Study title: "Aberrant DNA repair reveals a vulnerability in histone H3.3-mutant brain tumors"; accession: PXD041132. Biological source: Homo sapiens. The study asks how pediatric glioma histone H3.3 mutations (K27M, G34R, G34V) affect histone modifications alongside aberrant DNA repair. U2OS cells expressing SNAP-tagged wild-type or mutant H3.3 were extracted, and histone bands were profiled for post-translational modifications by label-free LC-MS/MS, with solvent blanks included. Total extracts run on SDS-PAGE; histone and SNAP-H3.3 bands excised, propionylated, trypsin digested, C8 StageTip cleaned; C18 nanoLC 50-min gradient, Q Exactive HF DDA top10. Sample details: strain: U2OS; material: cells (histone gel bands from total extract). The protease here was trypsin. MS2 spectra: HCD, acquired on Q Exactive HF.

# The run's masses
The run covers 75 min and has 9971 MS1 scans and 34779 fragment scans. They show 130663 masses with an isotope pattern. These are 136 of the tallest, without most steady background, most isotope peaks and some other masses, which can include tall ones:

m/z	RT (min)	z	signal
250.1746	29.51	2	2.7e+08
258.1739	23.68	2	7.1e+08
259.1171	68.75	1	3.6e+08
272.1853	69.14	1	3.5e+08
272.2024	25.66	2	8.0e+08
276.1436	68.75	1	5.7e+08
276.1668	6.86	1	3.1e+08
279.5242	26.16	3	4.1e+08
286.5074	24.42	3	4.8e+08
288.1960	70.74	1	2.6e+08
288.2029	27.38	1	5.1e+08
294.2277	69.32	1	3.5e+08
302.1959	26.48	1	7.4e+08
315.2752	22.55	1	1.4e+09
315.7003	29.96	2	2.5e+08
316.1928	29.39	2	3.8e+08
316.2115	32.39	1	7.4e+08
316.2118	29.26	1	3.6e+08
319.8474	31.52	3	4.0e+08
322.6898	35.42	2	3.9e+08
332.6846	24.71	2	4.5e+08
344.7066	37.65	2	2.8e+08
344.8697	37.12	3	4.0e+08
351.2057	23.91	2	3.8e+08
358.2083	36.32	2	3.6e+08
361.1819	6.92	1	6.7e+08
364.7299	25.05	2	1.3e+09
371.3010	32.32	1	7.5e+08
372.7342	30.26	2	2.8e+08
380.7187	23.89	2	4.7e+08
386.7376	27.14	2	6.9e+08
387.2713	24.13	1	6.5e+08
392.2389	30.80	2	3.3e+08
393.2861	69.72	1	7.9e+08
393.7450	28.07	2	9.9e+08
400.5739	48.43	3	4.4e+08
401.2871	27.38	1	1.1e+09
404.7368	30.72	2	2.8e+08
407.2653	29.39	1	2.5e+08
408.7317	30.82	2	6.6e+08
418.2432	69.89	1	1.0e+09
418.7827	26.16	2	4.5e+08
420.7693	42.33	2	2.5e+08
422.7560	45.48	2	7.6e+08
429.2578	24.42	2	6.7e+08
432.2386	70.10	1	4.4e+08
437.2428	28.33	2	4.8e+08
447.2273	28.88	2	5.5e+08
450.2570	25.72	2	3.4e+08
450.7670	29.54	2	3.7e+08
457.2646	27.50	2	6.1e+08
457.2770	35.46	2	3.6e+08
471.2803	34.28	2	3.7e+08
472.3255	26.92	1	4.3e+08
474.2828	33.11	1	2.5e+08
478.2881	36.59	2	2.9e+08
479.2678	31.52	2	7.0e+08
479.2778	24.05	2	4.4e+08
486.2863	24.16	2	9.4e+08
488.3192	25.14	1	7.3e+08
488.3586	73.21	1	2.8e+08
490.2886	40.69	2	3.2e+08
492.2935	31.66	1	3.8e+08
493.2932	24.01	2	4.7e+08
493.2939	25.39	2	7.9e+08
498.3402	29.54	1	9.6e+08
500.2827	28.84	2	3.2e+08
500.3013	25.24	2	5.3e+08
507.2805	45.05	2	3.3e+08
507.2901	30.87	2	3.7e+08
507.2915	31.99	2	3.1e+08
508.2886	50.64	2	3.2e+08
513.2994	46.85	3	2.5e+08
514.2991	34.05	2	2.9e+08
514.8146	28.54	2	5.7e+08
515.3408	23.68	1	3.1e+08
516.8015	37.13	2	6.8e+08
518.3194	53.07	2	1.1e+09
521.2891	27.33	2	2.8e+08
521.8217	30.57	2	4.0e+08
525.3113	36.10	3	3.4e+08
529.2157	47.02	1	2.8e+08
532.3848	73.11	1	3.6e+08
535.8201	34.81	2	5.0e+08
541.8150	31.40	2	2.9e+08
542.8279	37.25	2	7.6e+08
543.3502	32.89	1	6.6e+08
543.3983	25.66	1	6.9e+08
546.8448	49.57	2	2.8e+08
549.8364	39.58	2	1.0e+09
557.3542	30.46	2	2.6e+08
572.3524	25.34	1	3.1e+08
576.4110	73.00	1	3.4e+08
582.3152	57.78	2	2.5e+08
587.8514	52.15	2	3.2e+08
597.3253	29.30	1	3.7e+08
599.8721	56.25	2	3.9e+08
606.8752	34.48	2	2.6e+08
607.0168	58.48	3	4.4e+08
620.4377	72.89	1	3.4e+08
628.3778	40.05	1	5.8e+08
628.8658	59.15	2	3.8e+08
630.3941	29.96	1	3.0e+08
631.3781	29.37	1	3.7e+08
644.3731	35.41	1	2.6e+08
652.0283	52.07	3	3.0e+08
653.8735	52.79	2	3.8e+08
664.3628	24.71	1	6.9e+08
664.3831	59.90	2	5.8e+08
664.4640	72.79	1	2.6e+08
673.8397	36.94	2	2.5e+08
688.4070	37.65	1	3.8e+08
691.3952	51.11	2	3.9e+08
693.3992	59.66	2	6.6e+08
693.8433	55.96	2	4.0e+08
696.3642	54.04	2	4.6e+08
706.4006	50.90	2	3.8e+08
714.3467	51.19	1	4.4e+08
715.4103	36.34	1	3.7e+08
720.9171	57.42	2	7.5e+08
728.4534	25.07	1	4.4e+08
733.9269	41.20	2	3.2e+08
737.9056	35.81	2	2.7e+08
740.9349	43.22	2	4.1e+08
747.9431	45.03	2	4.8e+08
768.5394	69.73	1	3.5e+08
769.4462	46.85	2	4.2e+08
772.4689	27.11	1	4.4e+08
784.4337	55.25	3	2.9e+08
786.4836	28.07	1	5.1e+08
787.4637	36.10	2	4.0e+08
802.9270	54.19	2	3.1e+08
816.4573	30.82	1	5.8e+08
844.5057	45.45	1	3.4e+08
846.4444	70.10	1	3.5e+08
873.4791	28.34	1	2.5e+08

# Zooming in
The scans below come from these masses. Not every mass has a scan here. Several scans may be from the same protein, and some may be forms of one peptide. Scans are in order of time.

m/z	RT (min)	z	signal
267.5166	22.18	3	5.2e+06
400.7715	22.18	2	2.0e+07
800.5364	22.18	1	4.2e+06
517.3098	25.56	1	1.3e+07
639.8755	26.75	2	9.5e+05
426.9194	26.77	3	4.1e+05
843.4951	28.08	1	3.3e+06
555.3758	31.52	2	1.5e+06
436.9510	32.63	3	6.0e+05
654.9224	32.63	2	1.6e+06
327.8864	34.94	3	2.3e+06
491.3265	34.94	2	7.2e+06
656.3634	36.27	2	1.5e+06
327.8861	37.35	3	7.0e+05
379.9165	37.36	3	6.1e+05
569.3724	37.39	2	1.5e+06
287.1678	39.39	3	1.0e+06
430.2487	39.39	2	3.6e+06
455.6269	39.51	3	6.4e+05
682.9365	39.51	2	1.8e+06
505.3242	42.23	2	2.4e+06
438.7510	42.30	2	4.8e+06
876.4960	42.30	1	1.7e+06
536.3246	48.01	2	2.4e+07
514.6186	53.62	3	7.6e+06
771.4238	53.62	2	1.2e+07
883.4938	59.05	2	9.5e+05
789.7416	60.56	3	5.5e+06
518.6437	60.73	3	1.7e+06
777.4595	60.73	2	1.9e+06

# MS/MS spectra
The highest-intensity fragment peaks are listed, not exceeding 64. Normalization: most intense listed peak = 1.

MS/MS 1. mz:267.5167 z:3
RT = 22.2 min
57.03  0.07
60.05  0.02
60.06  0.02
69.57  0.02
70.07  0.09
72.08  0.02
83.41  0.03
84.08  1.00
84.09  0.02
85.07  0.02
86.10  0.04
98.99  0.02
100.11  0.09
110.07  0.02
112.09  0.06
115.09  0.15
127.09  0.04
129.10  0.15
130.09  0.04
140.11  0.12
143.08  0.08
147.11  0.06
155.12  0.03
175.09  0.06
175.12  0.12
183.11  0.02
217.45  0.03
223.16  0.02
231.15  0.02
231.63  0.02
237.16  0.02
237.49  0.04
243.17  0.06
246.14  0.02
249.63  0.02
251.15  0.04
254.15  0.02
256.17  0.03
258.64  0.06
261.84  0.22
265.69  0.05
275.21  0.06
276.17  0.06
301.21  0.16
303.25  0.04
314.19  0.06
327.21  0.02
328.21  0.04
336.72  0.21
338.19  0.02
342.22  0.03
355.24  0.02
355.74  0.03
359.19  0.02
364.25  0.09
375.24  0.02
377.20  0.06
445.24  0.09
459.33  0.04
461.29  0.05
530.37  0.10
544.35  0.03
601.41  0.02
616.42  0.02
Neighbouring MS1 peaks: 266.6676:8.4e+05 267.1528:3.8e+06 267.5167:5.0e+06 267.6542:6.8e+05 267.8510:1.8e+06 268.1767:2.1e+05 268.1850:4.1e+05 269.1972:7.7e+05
Assignments:
84.08,immonium K-NH3
261.84,precursor-NH3+++
336.72,y7++
301.21,y6++
129.10,y1-H2O+
530.37,y5+
147.11,y1+
275.21,y2+
265.69,y5++
127.09,b3-H2O++
130.09,y1-NH3+
328.21,y7-NH3++
256.17,internal VGV
601.41,y6+
254.15,b3-NH3+
327.21,internal AVGV
183.11,b2-NH3+
72.08,immonium V
Candidates, best first:
- KAAVGVKK (0.98)

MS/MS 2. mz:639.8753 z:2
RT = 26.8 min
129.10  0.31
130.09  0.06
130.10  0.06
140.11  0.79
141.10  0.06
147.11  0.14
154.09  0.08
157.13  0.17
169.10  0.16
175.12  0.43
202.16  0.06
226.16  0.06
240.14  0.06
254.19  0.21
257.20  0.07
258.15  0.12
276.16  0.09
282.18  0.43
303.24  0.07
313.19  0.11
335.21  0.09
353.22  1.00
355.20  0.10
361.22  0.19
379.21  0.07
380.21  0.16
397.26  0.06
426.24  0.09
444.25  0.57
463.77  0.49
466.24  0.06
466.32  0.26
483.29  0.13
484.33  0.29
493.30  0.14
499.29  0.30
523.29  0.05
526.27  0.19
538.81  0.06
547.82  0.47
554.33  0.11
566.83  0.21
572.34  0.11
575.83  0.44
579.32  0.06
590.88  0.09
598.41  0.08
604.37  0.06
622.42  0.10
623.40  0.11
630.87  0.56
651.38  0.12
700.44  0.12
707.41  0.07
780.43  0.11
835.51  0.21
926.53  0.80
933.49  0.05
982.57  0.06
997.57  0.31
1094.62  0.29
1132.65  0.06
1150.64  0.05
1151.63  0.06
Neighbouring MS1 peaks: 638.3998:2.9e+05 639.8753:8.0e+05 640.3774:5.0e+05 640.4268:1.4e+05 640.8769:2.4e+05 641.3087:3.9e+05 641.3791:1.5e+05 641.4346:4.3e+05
Assignments:
353.22,b3+
926.53,y8+
444.25,y4+
630.87,precursor-H2O++
463.77,y8++
547.82,y10++
282.18,b2+
129.10,y1-H2O+
997.57,y9+
499.29,y9++
1094.62,y10+
835.51,b7+
566.83,b10++
254.19,a2+
157.13,a1+
169.10,internal PA
493.30,b9-H2O++
147.11,y1+
651.38,internal PAPEKK
700.44,y6+
258.15,y2-H2O+
554.33,y5-H2O+
572.34,y5+
355.20,internal PEK
276.16,y2+
426.24,y4-H2O+
335.21,b3-H2O+
257.20,internal KK
707.41,b6+
141.10,internal PA-CO
130.09,y1-NH3+
579.32,b5+
538.81,y10-H2O++
1132.65,b10+
226.16,internal KP
523.29,internal PAPEK
Candidates, best first:
- K(+56.03)PAPEKKPAEK (0.90)

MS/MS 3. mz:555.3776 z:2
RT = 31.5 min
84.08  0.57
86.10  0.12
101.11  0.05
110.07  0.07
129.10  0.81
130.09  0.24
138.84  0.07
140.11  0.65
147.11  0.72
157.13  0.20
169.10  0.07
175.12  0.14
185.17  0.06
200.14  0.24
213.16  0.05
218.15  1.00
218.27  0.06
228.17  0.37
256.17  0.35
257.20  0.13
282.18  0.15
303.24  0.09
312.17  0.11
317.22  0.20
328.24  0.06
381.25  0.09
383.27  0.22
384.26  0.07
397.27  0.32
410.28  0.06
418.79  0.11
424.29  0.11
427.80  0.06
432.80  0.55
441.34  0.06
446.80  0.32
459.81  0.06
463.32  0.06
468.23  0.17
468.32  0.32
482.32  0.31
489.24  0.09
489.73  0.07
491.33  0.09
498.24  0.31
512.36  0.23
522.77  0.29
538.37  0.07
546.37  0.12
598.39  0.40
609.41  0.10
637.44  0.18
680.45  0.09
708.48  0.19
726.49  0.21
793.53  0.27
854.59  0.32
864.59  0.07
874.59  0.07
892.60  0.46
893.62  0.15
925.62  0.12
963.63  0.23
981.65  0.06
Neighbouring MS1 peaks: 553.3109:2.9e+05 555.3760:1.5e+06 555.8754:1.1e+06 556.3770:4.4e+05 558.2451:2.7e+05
Assignments: no assignments
Candidates, best first: no confident match

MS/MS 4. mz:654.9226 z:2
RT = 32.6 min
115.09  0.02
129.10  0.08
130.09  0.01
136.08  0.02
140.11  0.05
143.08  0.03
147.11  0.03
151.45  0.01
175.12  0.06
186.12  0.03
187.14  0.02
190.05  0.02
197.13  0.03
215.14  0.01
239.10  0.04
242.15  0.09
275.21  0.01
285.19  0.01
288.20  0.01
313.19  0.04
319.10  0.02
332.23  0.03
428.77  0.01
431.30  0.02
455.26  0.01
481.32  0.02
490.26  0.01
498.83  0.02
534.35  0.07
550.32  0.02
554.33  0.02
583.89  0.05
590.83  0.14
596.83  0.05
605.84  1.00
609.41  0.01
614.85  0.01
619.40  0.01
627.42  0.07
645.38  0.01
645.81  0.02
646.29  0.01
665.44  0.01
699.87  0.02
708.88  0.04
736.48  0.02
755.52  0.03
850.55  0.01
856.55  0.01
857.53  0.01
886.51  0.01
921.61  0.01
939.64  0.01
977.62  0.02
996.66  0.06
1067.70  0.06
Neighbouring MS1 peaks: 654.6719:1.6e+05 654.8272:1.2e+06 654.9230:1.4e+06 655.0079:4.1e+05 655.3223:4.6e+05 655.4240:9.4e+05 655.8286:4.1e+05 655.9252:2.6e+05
Assignments:
242.15,b3+
129.10,y1-H2O+
534.35,y10++
627.42,y6+
1067.70,y10+
996.66,y9+
583.89,y11++
313.19,b4+
755.52,y7+
147.11,y1+
332.23,y3+
143.08,b2+
498.83,y9++
431.30,y4+
554.33,b6+
481.32,internal PVVGK
115.09,a2+
977.62,b10+
939.64,y8+
619.40,y12++
130.09,y1-NH3+
285.19,a4+
275.21,y2+
Candidates, best first:
- AAVAGK(+56.03)KPVVGKK (0.90)

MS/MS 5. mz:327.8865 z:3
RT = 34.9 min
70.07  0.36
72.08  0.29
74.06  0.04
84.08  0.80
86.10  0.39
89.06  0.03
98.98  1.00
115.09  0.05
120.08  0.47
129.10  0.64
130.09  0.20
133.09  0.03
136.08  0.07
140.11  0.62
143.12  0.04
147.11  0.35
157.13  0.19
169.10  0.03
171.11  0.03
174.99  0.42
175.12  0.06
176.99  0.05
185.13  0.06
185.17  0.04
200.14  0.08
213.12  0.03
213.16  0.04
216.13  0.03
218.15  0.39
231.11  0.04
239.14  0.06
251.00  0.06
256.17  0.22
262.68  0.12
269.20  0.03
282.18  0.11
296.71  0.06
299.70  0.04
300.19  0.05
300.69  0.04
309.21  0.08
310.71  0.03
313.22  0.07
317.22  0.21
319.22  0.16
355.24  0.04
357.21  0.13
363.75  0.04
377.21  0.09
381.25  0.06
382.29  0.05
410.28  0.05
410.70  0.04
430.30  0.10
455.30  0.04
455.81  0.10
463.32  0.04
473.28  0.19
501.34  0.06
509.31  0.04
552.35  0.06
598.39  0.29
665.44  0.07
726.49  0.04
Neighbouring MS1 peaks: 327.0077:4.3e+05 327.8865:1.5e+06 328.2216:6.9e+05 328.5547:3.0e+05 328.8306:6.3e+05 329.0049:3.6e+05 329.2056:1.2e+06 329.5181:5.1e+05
Assignments:
84.08,immonium K-NH3
129.10,y1-H2O+
218.15,y2+
86.10,immonium L/I
70.07,immonium P
147.11,y1+
72.08,immonium V
598.39,y6+
256.17,b2+
317.22,y3+
130.09,y1-NH3+
282.18,internal PAL
430.30,y4+
455.81,y8++
200.14,y2-H2O+
665.44,b6+
552.35,b5+
501.34,y5+
381.25,internal PALV
239.14,b2-NH3+
410.28,internal K(+56.03)KP
300.19,y3-NH3+
363.75,y7++
726.49,y7+
299.70,y6++
355.24,y7-NH3++
74.06,y1++
Candidates, best first:
- AK(+56.03)KPALVAK (0.90)

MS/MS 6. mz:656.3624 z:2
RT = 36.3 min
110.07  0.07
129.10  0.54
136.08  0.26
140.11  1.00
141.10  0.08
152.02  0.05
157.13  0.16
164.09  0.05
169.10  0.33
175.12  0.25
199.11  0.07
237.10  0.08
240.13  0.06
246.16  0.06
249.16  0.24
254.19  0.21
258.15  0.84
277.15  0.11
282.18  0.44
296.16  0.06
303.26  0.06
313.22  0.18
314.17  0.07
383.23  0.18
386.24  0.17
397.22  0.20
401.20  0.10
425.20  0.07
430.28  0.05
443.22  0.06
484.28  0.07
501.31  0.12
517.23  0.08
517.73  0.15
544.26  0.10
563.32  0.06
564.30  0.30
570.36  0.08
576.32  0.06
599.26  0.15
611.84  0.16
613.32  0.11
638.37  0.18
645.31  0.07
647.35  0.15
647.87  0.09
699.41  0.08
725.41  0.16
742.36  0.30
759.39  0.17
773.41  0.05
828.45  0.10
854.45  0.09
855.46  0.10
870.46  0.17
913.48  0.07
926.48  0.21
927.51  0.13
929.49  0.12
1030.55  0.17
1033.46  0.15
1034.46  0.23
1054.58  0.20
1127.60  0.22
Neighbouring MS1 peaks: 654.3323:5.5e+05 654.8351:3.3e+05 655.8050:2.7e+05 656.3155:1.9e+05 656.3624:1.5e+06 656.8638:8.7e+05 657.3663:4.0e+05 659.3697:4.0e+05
Assignments:
258.15,y3+
282.18,b2+
169.10,internal PA
742.36,b6+
564.30,y10++
1127.60,y10+
254.19,a2+
926.48,b7+
1054.58,b8+
383.23,b3+
313.22,internal K(+56.03)K
386.24,y4+
1030.55,y9+
157.13,a1+
611.84,b10++
647.35,precursor-H2O++
929.49,y8+
613.32,b5+
544.26,internal TEEK(+56.03)
828.45,y7+
141.10,internal PA-CO
570.36,y5+
699.41,y6+
199.11,internal PT
484.28,b4+
425.20,internal EEK(+56.03)-H2O
314.17,internal EK(+56.03)
240.13,y3-H2O+
443.22,internal EEK(+56.03)
296.16,internal EK(+56.03)-H2O
576.32,b9++
Candidates, best first:
- (+56.03)-KPTTEEK(+56.03)KPAA (0.45)
- K(+56.03)PTTEEK(+56.03)KPAA (0.35)
- K(+56.03)PTTEEKK(+56.03)PAA (0.10)

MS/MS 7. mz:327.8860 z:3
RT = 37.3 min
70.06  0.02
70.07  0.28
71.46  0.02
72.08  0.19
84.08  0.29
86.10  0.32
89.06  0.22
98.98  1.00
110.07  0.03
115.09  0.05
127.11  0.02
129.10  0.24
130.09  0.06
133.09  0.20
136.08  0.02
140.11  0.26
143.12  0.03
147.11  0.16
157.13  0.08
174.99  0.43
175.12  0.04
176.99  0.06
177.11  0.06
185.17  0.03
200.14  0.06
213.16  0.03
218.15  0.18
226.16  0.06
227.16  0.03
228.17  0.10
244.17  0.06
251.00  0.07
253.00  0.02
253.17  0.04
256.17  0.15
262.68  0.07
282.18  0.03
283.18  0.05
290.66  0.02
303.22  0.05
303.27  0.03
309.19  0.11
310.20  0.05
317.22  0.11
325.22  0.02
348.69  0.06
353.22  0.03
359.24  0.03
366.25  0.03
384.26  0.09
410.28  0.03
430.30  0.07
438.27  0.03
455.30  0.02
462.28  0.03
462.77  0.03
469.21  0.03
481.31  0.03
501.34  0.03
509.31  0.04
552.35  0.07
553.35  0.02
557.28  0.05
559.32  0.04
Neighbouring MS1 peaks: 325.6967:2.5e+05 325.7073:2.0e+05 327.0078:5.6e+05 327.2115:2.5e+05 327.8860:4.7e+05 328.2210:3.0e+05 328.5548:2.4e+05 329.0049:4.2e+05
Same precursor as scan 5, but 2 min later. The peaks in common include that scan's b2+, b5+, y1+, y2+, y3+, y4+ and y5+.
Assignments:
86.10,immonium L/I
84.08,immonium K-NH3
70.07,immonium P
129.10,y1-H2O+
72.08,immonium V
218.15,y2+
147.11,y1+
256.17,b2+
317.22,y3+
228.17,a2+
384.26,b3+
430.30,y4+
552.35,b5+
130.09,y1-NH3+
200.14,y2-H2O+
410.28,internal K(+56.03)KP
282.18,internal PAL
501.34,y5+
366.25,b3-H2O+
481.31,b4+
Candidates, best first:
- AK(+56.03)KPALVAK (0.70)
- AKK(+56.03)PALVAK (0.20)

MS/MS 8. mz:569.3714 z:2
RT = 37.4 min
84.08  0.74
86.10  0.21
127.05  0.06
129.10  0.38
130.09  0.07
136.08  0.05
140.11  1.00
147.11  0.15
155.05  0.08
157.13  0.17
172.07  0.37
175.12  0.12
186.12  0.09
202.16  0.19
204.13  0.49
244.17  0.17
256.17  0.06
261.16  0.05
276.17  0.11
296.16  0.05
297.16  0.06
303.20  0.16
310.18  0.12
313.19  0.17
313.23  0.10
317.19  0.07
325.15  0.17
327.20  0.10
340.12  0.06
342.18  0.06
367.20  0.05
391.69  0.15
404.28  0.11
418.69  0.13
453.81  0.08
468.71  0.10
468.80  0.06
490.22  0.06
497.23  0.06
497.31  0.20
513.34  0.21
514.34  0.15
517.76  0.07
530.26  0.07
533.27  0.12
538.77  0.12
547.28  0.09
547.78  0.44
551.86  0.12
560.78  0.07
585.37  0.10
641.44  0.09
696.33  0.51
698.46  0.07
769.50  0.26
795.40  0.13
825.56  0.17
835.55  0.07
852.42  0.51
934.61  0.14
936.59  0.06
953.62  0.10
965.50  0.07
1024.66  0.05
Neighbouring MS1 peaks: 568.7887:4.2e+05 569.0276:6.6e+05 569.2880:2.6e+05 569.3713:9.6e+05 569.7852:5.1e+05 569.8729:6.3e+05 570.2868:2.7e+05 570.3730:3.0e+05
Assignments:
84.08,immonium K-NH3
204.13,y2+
129.10,y1-H2O+
513.34,y5+
86.10,immonium L/I
497.31,b3+
825.56,y7+
313.19,b2+
157.13,a1+
303.20,y3+
147.11,y1+
934.61,b7+
953.62,y8+
641.44,y6+
186.12,y2-H2O+
835.55,b6+
130.09,y1-NH3+
468.80,y8-NH3++
936.59,y8-NH3+
296.16,b2-NH3+
Candidates, best first:
- K(+56.03)QK(+56.03)KPLVGK (0.90)

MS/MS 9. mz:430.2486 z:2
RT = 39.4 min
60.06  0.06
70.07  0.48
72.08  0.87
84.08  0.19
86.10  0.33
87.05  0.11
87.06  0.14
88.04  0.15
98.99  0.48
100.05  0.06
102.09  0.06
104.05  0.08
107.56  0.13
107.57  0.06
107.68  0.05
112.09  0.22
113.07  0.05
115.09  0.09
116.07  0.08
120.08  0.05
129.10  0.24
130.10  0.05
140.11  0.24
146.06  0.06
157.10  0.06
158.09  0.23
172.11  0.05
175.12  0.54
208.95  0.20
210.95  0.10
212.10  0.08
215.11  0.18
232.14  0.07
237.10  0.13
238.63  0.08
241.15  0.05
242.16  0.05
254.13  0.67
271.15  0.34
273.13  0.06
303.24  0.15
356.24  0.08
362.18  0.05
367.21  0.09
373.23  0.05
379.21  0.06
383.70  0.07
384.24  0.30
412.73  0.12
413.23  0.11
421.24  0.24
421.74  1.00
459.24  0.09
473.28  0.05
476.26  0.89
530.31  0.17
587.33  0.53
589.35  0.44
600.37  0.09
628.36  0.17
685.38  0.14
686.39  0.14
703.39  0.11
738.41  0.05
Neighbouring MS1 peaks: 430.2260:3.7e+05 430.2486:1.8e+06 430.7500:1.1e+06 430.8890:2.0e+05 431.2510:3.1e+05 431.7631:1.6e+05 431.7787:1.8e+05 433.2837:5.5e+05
Assignments:
421.74,precursor-NH3++
476.26,y4+
254.13,b2-NH3+
175.12,y1+
70.07,immonium P
589.35,y5+
271.15,b2+
86.10,immonium L/I
384.24,b3+
421.24,precursor-H2O++
158.09,y1-NH3+
112.09,immonium R-NH3
215.11,y2-NH3+
628.36,b5+
685.38,b6+
87.06,a1+
459.24,y4-NH3+
600.37,a5+
367.21,b3-NH3+
356.24,a3+
238.63,y4++
232.14,y2+
379.21,y3+
241.15,b4++
362.18,y3-NH3+
120.08,immonium F
373.23,y6++
Candidates, best first:
- NRLPFGR (0.99)

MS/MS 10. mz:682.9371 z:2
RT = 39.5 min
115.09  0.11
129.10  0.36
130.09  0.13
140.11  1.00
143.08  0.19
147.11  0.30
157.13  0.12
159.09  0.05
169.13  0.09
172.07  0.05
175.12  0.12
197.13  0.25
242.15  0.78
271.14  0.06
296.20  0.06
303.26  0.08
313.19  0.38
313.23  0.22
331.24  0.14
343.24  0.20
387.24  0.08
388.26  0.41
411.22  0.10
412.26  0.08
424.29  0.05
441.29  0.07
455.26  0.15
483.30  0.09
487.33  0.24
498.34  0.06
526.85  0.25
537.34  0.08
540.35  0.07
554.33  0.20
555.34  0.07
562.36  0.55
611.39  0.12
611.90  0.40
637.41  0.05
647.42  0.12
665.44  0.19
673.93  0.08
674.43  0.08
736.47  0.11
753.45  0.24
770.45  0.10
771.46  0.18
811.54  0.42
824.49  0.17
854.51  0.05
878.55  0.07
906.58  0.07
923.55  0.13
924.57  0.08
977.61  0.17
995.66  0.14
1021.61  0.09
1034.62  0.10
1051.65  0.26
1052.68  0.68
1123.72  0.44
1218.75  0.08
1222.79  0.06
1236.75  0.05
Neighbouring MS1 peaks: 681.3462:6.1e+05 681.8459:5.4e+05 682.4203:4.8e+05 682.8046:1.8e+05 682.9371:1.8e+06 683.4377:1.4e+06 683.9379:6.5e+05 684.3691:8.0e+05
Compared with scan 4, this peptide measures about 56.03 Da heavier. Shared peaks include that scan's b2+, b3+, b4+, b6+, b10+ and y1+. Moved by the same mass: that scan's y2+ to 331.24, y3+ to 388.26, y4+ to 487.33, y7+ to 811.54, y8+ to 995.66.
Assignments:
242.15,b3+
1052.68,y9+
562.36,y10++
1123.72,y10+
811.54,y7+
388.26,y3+
611.90,y11++
313.19,b4+
129.10,y1-H2O+
147.11,y1+
197.13,internal PV
526.85,y9++
487.33,y4+
313.23,y2-H2O+
554.33,b6+
143.08,b2+
977.61,b10+
331.24,y2+
995.66,y8+
130.09,y1-NH3+
647.42,y12++
115.09,a2+
169.13,internal PV-CO
674.43,precursor-NH3++
537.34,internal PVVGK(+56.03)
1218.75,b12+
673.93,precursor-H2O++
878.55,b9+
441.29,internal AGK(+56.03)K
296.20,internal PVV
1222.79,y11+
498.34,y8++
424.29,internal KPVV
Candidates, best first:
- AAVAGK(+56.03)KPVVGK(+56.03)K (0.90)

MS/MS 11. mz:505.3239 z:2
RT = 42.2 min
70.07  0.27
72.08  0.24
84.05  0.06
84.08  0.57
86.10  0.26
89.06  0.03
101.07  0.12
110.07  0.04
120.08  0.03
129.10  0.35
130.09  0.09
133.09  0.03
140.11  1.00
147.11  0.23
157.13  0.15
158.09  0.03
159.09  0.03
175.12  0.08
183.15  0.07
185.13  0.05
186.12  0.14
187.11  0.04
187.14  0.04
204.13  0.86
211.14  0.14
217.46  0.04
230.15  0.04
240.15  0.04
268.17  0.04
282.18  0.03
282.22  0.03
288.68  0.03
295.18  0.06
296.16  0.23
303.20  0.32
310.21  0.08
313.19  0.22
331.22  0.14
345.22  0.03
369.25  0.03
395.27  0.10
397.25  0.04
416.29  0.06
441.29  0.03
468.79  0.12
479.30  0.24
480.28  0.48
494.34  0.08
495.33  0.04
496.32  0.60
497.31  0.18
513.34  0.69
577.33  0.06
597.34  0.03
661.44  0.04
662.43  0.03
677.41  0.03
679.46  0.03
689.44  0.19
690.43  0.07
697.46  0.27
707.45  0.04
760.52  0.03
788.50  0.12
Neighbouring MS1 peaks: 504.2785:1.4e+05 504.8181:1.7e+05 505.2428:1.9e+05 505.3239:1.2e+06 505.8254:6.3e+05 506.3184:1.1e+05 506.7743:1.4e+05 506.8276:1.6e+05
Relative to scan 8, this peptide measures about 128.10 Da lighter. Shared peaks include that scan's y1+, y2+, y3+ and y5+. Shifted by that mass: that scan's b6+ to 707.45 (b5+ here), y7+ to 697.46 (y6+ here).
Assignments:
204.13,y2+
513.34,y5+
496.32,precursor-H2O++
84.08,immonium K-NH3
480.28,b3-NH3+
129.10,y1-H2O+
303.20,y3+
70.07,immonium P
697.46,y6+
86.10,immonium L/I
72.08,immonium V
479.30,b3-H2O+
147.11,y1+
296.16,b2-NH3+
313.19,b2+
689.44,b5-H2O+
497.31,b3+
186.12,y2-H2O+
211.14,internal PL
788.50,b6-H2O+
101.07,a1+
395.27,internal K(+56.03)PL
130.09,y1-NH3+
310.21,internal PLV
183.15,internal PL-CO
690.43,b5-NH3+
295.18,b2-H2O+
416.29,y4+
84.05,immonium Q-NH3
577.33,b4-NH3+
187.11,y2-NH3+
707.45,b5+
345.22,b5-H2O++
441.29,y7++
288.68,b4-H2O++
282.18,internal K(+56.03)P
369.25,internal K(+56.03)K(+56.03)
Candidates, best first:
- QK(+56.03)K(+56.03)PLVGK (0.90)

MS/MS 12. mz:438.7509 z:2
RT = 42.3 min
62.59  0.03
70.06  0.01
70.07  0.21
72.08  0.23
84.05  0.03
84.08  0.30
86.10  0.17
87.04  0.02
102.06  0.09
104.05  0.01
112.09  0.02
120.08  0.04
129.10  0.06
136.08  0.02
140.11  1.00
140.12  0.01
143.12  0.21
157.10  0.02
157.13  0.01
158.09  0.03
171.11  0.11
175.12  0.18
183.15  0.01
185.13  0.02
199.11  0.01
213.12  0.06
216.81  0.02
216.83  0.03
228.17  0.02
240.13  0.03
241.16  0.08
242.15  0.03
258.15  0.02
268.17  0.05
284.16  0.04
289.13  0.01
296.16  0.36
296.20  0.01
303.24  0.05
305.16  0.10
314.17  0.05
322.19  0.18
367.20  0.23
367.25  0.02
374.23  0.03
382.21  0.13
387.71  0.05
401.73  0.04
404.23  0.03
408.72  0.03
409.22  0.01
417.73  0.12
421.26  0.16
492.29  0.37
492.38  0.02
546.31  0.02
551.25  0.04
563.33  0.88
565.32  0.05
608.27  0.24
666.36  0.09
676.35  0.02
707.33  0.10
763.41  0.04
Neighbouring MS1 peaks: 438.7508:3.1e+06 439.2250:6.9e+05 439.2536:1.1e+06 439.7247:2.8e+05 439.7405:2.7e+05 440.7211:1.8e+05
Assignments:
563.33,y5+
492.29,y4+
296.16,b2-H2O+
367.20,b3-H2O+
72.08,immonium V
143.12,internal AV-CO
322.19,y2+
175.12,y1+
421.26,y3+
171.11,internal AV
305.16,y2-NH3+
102.06,a1+
314.17,b2+
120.08,immonium F
242.15,internal AAV
374.23,y6++
158.09,y1-NH3+
84.05,immonium E-H2O
404.23,y3-NH3+
112.09,immonium R-NH3
546.31,y5-NH3+
Candidates, best first:
- EK(+56.03)AAVFR (0.90)

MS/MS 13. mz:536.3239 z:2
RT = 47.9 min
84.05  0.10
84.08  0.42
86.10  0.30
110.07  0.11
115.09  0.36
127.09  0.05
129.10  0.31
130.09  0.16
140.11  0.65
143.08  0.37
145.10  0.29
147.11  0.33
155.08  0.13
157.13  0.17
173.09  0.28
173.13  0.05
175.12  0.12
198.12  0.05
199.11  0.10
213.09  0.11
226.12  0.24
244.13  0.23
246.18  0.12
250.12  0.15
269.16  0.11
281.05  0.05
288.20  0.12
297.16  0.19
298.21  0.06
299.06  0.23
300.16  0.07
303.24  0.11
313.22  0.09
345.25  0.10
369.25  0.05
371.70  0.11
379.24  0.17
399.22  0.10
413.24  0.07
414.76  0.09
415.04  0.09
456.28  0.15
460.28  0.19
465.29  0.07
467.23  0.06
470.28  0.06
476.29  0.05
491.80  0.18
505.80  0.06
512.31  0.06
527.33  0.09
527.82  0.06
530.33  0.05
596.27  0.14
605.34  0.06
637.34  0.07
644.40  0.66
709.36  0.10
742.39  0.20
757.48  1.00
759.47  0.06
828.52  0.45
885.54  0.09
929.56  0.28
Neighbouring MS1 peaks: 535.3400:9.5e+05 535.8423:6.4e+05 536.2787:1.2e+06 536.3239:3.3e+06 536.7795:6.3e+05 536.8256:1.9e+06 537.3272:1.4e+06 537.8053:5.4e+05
Assignments:
757.48,y6+
644.40,y5+
828.52,y7+
84.08,immonium K-NH3
143.08,b2+
115.09,a2+
147.11,y1+
129.10,y1-H2O+
86.10,immonium L/I
145.10,internal AT-CO
173.09,internal AT
929.56,y8+
226.12,b3-H2O+
244.13,b3+
460.28,y4+
297.16,b4-H2O+
491.80,y9-H2O++
379.24,y6++
130.09,y1-NH3+
456.28,y8-H2O++
155.08,internal AT-H2O
246.18,y2+
399.22,internal K(+56.03)DV
345.25,y3+
414.76,y7++
300.16,internal K(+56.03)D
465.29,y8++
413.24,internal LK(+56.03)D
512.31,internal LK(+56.03)DV
298.21,internal LK(+56.03)
369.25,internal ALK(+56.03)
Candidates, best first:
- AATALK(+56.03)DVVK (0.90)

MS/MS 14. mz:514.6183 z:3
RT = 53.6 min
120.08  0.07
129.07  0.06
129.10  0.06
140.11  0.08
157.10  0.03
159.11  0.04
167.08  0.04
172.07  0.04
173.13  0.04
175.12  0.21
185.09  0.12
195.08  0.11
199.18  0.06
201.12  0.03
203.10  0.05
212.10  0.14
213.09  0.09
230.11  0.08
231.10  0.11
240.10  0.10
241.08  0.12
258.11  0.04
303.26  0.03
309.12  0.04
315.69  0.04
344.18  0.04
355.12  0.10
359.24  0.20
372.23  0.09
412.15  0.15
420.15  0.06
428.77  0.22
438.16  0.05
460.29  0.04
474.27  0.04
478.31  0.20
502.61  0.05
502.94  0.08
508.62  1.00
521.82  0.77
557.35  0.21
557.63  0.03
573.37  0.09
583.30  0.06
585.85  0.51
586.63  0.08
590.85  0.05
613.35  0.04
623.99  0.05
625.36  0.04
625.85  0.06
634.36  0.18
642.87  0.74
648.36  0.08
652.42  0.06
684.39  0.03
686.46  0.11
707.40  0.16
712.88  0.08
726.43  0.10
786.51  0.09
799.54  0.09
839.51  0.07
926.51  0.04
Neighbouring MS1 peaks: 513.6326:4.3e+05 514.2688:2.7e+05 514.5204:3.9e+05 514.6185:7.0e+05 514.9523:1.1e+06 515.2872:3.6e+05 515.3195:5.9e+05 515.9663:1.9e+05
Assignments:
508.62,precursor-H2O+++
521.82,y9++
642.87,y12++
585.85,y11++
428.77,y7++
175.12,y1+
557.35,y10++
478.31,y8++
359.24,y3+
634.36,y12-NH3++
707.40,y13++
412.15,b4-NH3+
241.08,b2-NH3+
355.12,b3-NH3+
726.43,y6-NH3+
240.10,b2-H2O+
372.23,y6++
230.11,a2+
839.51,y7-NH3+
129.07,internal GA
583.30,b11-H2O++
613.35,y5-NH3+
172.07,internal NG
258.11,b2+
474.27,y4+
315.69,y5++
Candidates, best first:
- QENGASVILRDIAR (0.99)
Probably mixed in: TEIIILATR (2+, m/z 515.32): b2+ 231.10, b3+ 344.18, y4+ 460.29, y5+ 573.37, y6+ 686.46, y7+ 799.54

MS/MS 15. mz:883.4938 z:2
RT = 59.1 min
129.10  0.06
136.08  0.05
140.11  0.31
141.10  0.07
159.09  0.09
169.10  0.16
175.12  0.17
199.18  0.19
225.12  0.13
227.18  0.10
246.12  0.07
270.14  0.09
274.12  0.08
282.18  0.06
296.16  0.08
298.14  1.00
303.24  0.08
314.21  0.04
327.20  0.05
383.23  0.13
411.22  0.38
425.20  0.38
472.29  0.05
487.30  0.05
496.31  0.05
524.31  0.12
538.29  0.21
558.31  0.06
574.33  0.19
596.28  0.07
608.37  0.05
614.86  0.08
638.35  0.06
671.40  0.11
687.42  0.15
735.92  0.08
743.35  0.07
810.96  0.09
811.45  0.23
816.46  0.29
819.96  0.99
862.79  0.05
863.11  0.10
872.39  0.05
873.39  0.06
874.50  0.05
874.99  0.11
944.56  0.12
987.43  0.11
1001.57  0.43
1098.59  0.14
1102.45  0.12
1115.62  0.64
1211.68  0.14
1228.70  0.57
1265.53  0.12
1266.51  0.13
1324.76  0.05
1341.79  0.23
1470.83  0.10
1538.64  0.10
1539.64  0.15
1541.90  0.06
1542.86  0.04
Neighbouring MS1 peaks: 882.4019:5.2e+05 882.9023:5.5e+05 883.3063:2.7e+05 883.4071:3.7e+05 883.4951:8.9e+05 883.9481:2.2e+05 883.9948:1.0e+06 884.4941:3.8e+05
Assignments: no assignments
Candidates, best first: not identified

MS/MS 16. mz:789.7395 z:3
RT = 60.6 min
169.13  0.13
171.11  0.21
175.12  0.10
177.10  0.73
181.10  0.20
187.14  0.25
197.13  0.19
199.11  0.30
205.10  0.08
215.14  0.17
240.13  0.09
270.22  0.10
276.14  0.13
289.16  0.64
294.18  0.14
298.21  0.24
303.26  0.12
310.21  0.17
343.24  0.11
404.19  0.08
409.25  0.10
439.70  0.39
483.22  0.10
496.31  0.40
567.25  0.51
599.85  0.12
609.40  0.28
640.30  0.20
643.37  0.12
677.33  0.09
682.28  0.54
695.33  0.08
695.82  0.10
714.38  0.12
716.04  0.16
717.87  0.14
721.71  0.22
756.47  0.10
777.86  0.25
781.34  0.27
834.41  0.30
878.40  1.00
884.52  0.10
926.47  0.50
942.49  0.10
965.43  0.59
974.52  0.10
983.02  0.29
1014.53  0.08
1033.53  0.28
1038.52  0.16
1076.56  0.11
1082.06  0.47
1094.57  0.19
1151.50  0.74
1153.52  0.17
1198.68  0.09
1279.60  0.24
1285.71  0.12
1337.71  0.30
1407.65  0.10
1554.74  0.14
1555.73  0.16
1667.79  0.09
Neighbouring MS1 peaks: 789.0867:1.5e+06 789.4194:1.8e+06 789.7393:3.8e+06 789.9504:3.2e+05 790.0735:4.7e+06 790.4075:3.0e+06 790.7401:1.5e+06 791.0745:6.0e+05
Assignments:
878.40,y8+
1151.50,y11+
177.10,a2+
289.16,y3+
965.43,y9+
682.28,y6+
567.25,y5+
926.47,y16++
1082.06,y19++
496.31,internal PTIK(+56.03)
439.70,y8++
834.41,y15++
199.11,internal PT
983.02,y17++
609.40,internal PTIK(+56.03)I
1033.53,y18++
781.34,y7+
777.86,y14++
187.14,internal TI-CO
298.21,internal IK(+56.03)
1279.60,y12+
721.71,y19+++
171.11,internal PT-CO
640.30,y12++
181.10,internal PT-H2O
197.13,internal PV
215.14,internal TI
169.13,internal PV-CO
276.14,internal FQ
175.12,y1+
483.22,y9++
756.47,internal PTIK(+56.03)IF
270.22,internal IK(+56.03)-CO
1407.65,y13+
695.82,y13-NH3++
695.33,y13-H2O++
205.10,b2+
404.19,y4+
Candidates, best first:
- GFPTIK(+56.03)IFQKGESPVDYDGGR (0.90)

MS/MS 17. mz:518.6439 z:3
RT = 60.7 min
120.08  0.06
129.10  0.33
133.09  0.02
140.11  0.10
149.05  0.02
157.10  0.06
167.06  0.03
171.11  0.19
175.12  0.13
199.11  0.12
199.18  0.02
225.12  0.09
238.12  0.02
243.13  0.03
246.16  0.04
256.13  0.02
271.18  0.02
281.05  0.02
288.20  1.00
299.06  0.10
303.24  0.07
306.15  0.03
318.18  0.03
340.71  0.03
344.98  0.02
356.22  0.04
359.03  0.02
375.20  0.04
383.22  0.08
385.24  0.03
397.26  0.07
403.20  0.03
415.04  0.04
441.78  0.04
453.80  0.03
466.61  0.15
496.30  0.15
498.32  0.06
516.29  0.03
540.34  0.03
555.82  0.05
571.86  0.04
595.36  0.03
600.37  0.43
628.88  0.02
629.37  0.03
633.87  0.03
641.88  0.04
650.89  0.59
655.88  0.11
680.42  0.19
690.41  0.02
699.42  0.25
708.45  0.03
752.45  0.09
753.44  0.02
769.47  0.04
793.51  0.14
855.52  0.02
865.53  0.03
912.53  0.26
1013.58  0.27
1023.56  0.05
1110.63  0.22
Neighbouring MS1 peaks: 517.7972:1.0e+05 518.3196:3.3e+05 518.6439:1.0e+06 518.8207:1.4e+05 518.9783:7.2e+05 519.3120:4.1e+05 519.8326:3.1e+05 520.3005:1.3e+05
Assignments:
288.20,y2+
650.89,y11++
600.37,y10++
129.10,a2+
699.42,y12++
171.11,internal PT-CO
466.61,y12+++
175.12,y1+
199.11,internal PT
752.45,y6-NH3+
498.32,y8++
120.08,immonium F
157.10,b2+
441.78,y7++
571.86,y9++
641.88,y11-H2O++
769.47,y6+
403.20,internal PTGF
595.36,internal PIRDI
306.15,internal TGF
385.24,y6++
865.53,y7-NH3+
318.18,internal GFI
256.13,internal PTG
238.12,internal PTG-H2O
271.18,y2-NH3+
690.41,b13++
Candidates, best first:
- GVPTGFILPIRDIR (0.99)

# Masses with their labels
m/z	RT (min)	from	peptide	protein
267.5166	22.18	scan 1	KAAVGVKK	RPL4
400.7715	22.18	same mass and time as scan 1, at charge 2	KAAVGVKK	RPL4
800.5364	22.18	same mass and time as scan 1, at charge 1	KAAVGVKK	RPL4
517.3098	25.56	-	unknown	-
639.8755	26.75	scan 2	K(+56.03)PAPEKKPAEK	RPL4
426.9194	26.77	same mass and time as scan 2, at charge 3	K(+56.03)PAPEKKPAEK	RPL4
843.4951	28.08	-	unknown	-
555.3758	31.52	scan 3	unknown	-
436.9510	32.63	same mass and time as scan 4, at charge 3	AAVAGK(+56.03)KPVVGKK	RPL4
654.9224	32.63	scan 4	AAVAGK(+56.03)KPVVGKK	RPL4
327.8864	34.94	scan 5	AK(+56.03)KPALVAK	EEF1D (or a close relative)
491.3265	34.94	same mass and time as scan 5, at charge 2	AK(+56.03)KPALVAK	EEF1D (or a close relative)
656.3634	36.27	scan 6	(+56.03)-KPTTEEK(+56.03)KPAA (site uncertain)	RPL4
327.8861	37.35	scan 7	AK(+56.03)KPALVAK (site uncertain)	EEF1D (or a close relative)
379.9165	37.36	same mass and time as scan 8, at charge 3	K(+56.03)QK(+56.03)KPLVGK	RPL4
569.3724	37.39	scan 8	K(+56.03)QK(+56.03)KPLVGK	RPL4
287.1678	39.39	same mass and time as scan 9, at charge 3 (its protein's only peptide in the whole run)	NRLPFGR	TTL (rests on one peptide)
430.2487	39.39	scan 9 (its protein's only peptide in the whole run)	NRLPFGR	TTL (rests on one peptide)
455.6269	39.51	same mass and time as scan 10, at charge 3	AAVAGK(+56.03)KPVVGK(+56.03)K	RPL4
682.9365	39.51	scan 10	AAVAGK(+56.03)KPVVGK(+56.03)K	RPL4
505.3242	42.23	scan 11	QK(+56.03)K(+56.03)PLVGK	RPL4
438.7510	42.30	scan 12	EK(+56.03)AAVFR	AIMP2
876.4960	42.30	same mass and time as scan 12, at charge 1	EK(+56.03)AAVFR	AIMP2
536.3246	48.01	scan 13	AATALK(+56.03)DVVK	PDIA6
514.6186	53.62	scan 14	QENGASVILRDIAR	EEF1D
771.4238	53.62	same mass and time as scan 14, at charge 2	QENGASVILRDIAR	EEF1D
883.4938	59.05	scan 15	unknown	-
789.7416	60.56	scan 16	GFPTIK(+56.03)IFQKGESPVDYDGGR	PDIA6
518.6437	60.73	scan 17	GVPTGFILPIRDIR	MTHFD1
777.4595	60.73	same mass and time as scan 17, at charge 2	GVPTGFILPIRDIR	MTHFD1

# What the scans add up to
- Scans 1, 2, 4, 6, 8, 10 and 11: 6 peptides of Large ribosomal subunit protein uL4 (RPL4, P36578). These scans cover residues 369-381, 384-399 and 406-427 of its 427 residues.
- Scans 5, 7 and 14: 2 peptides of Elongation factor 1-delta (EEF1D, P29692). These scans cover residues 39-52 and 187-195 of its 281 residues. 1 of the peptides could also come from a close relative.
- Scans 13 and 16: 2 peptides of Protein disulfide-isomerase A6 (PDIA6, Q15084). These scans cover residues 68-77 and 236-256 of its 440 residues.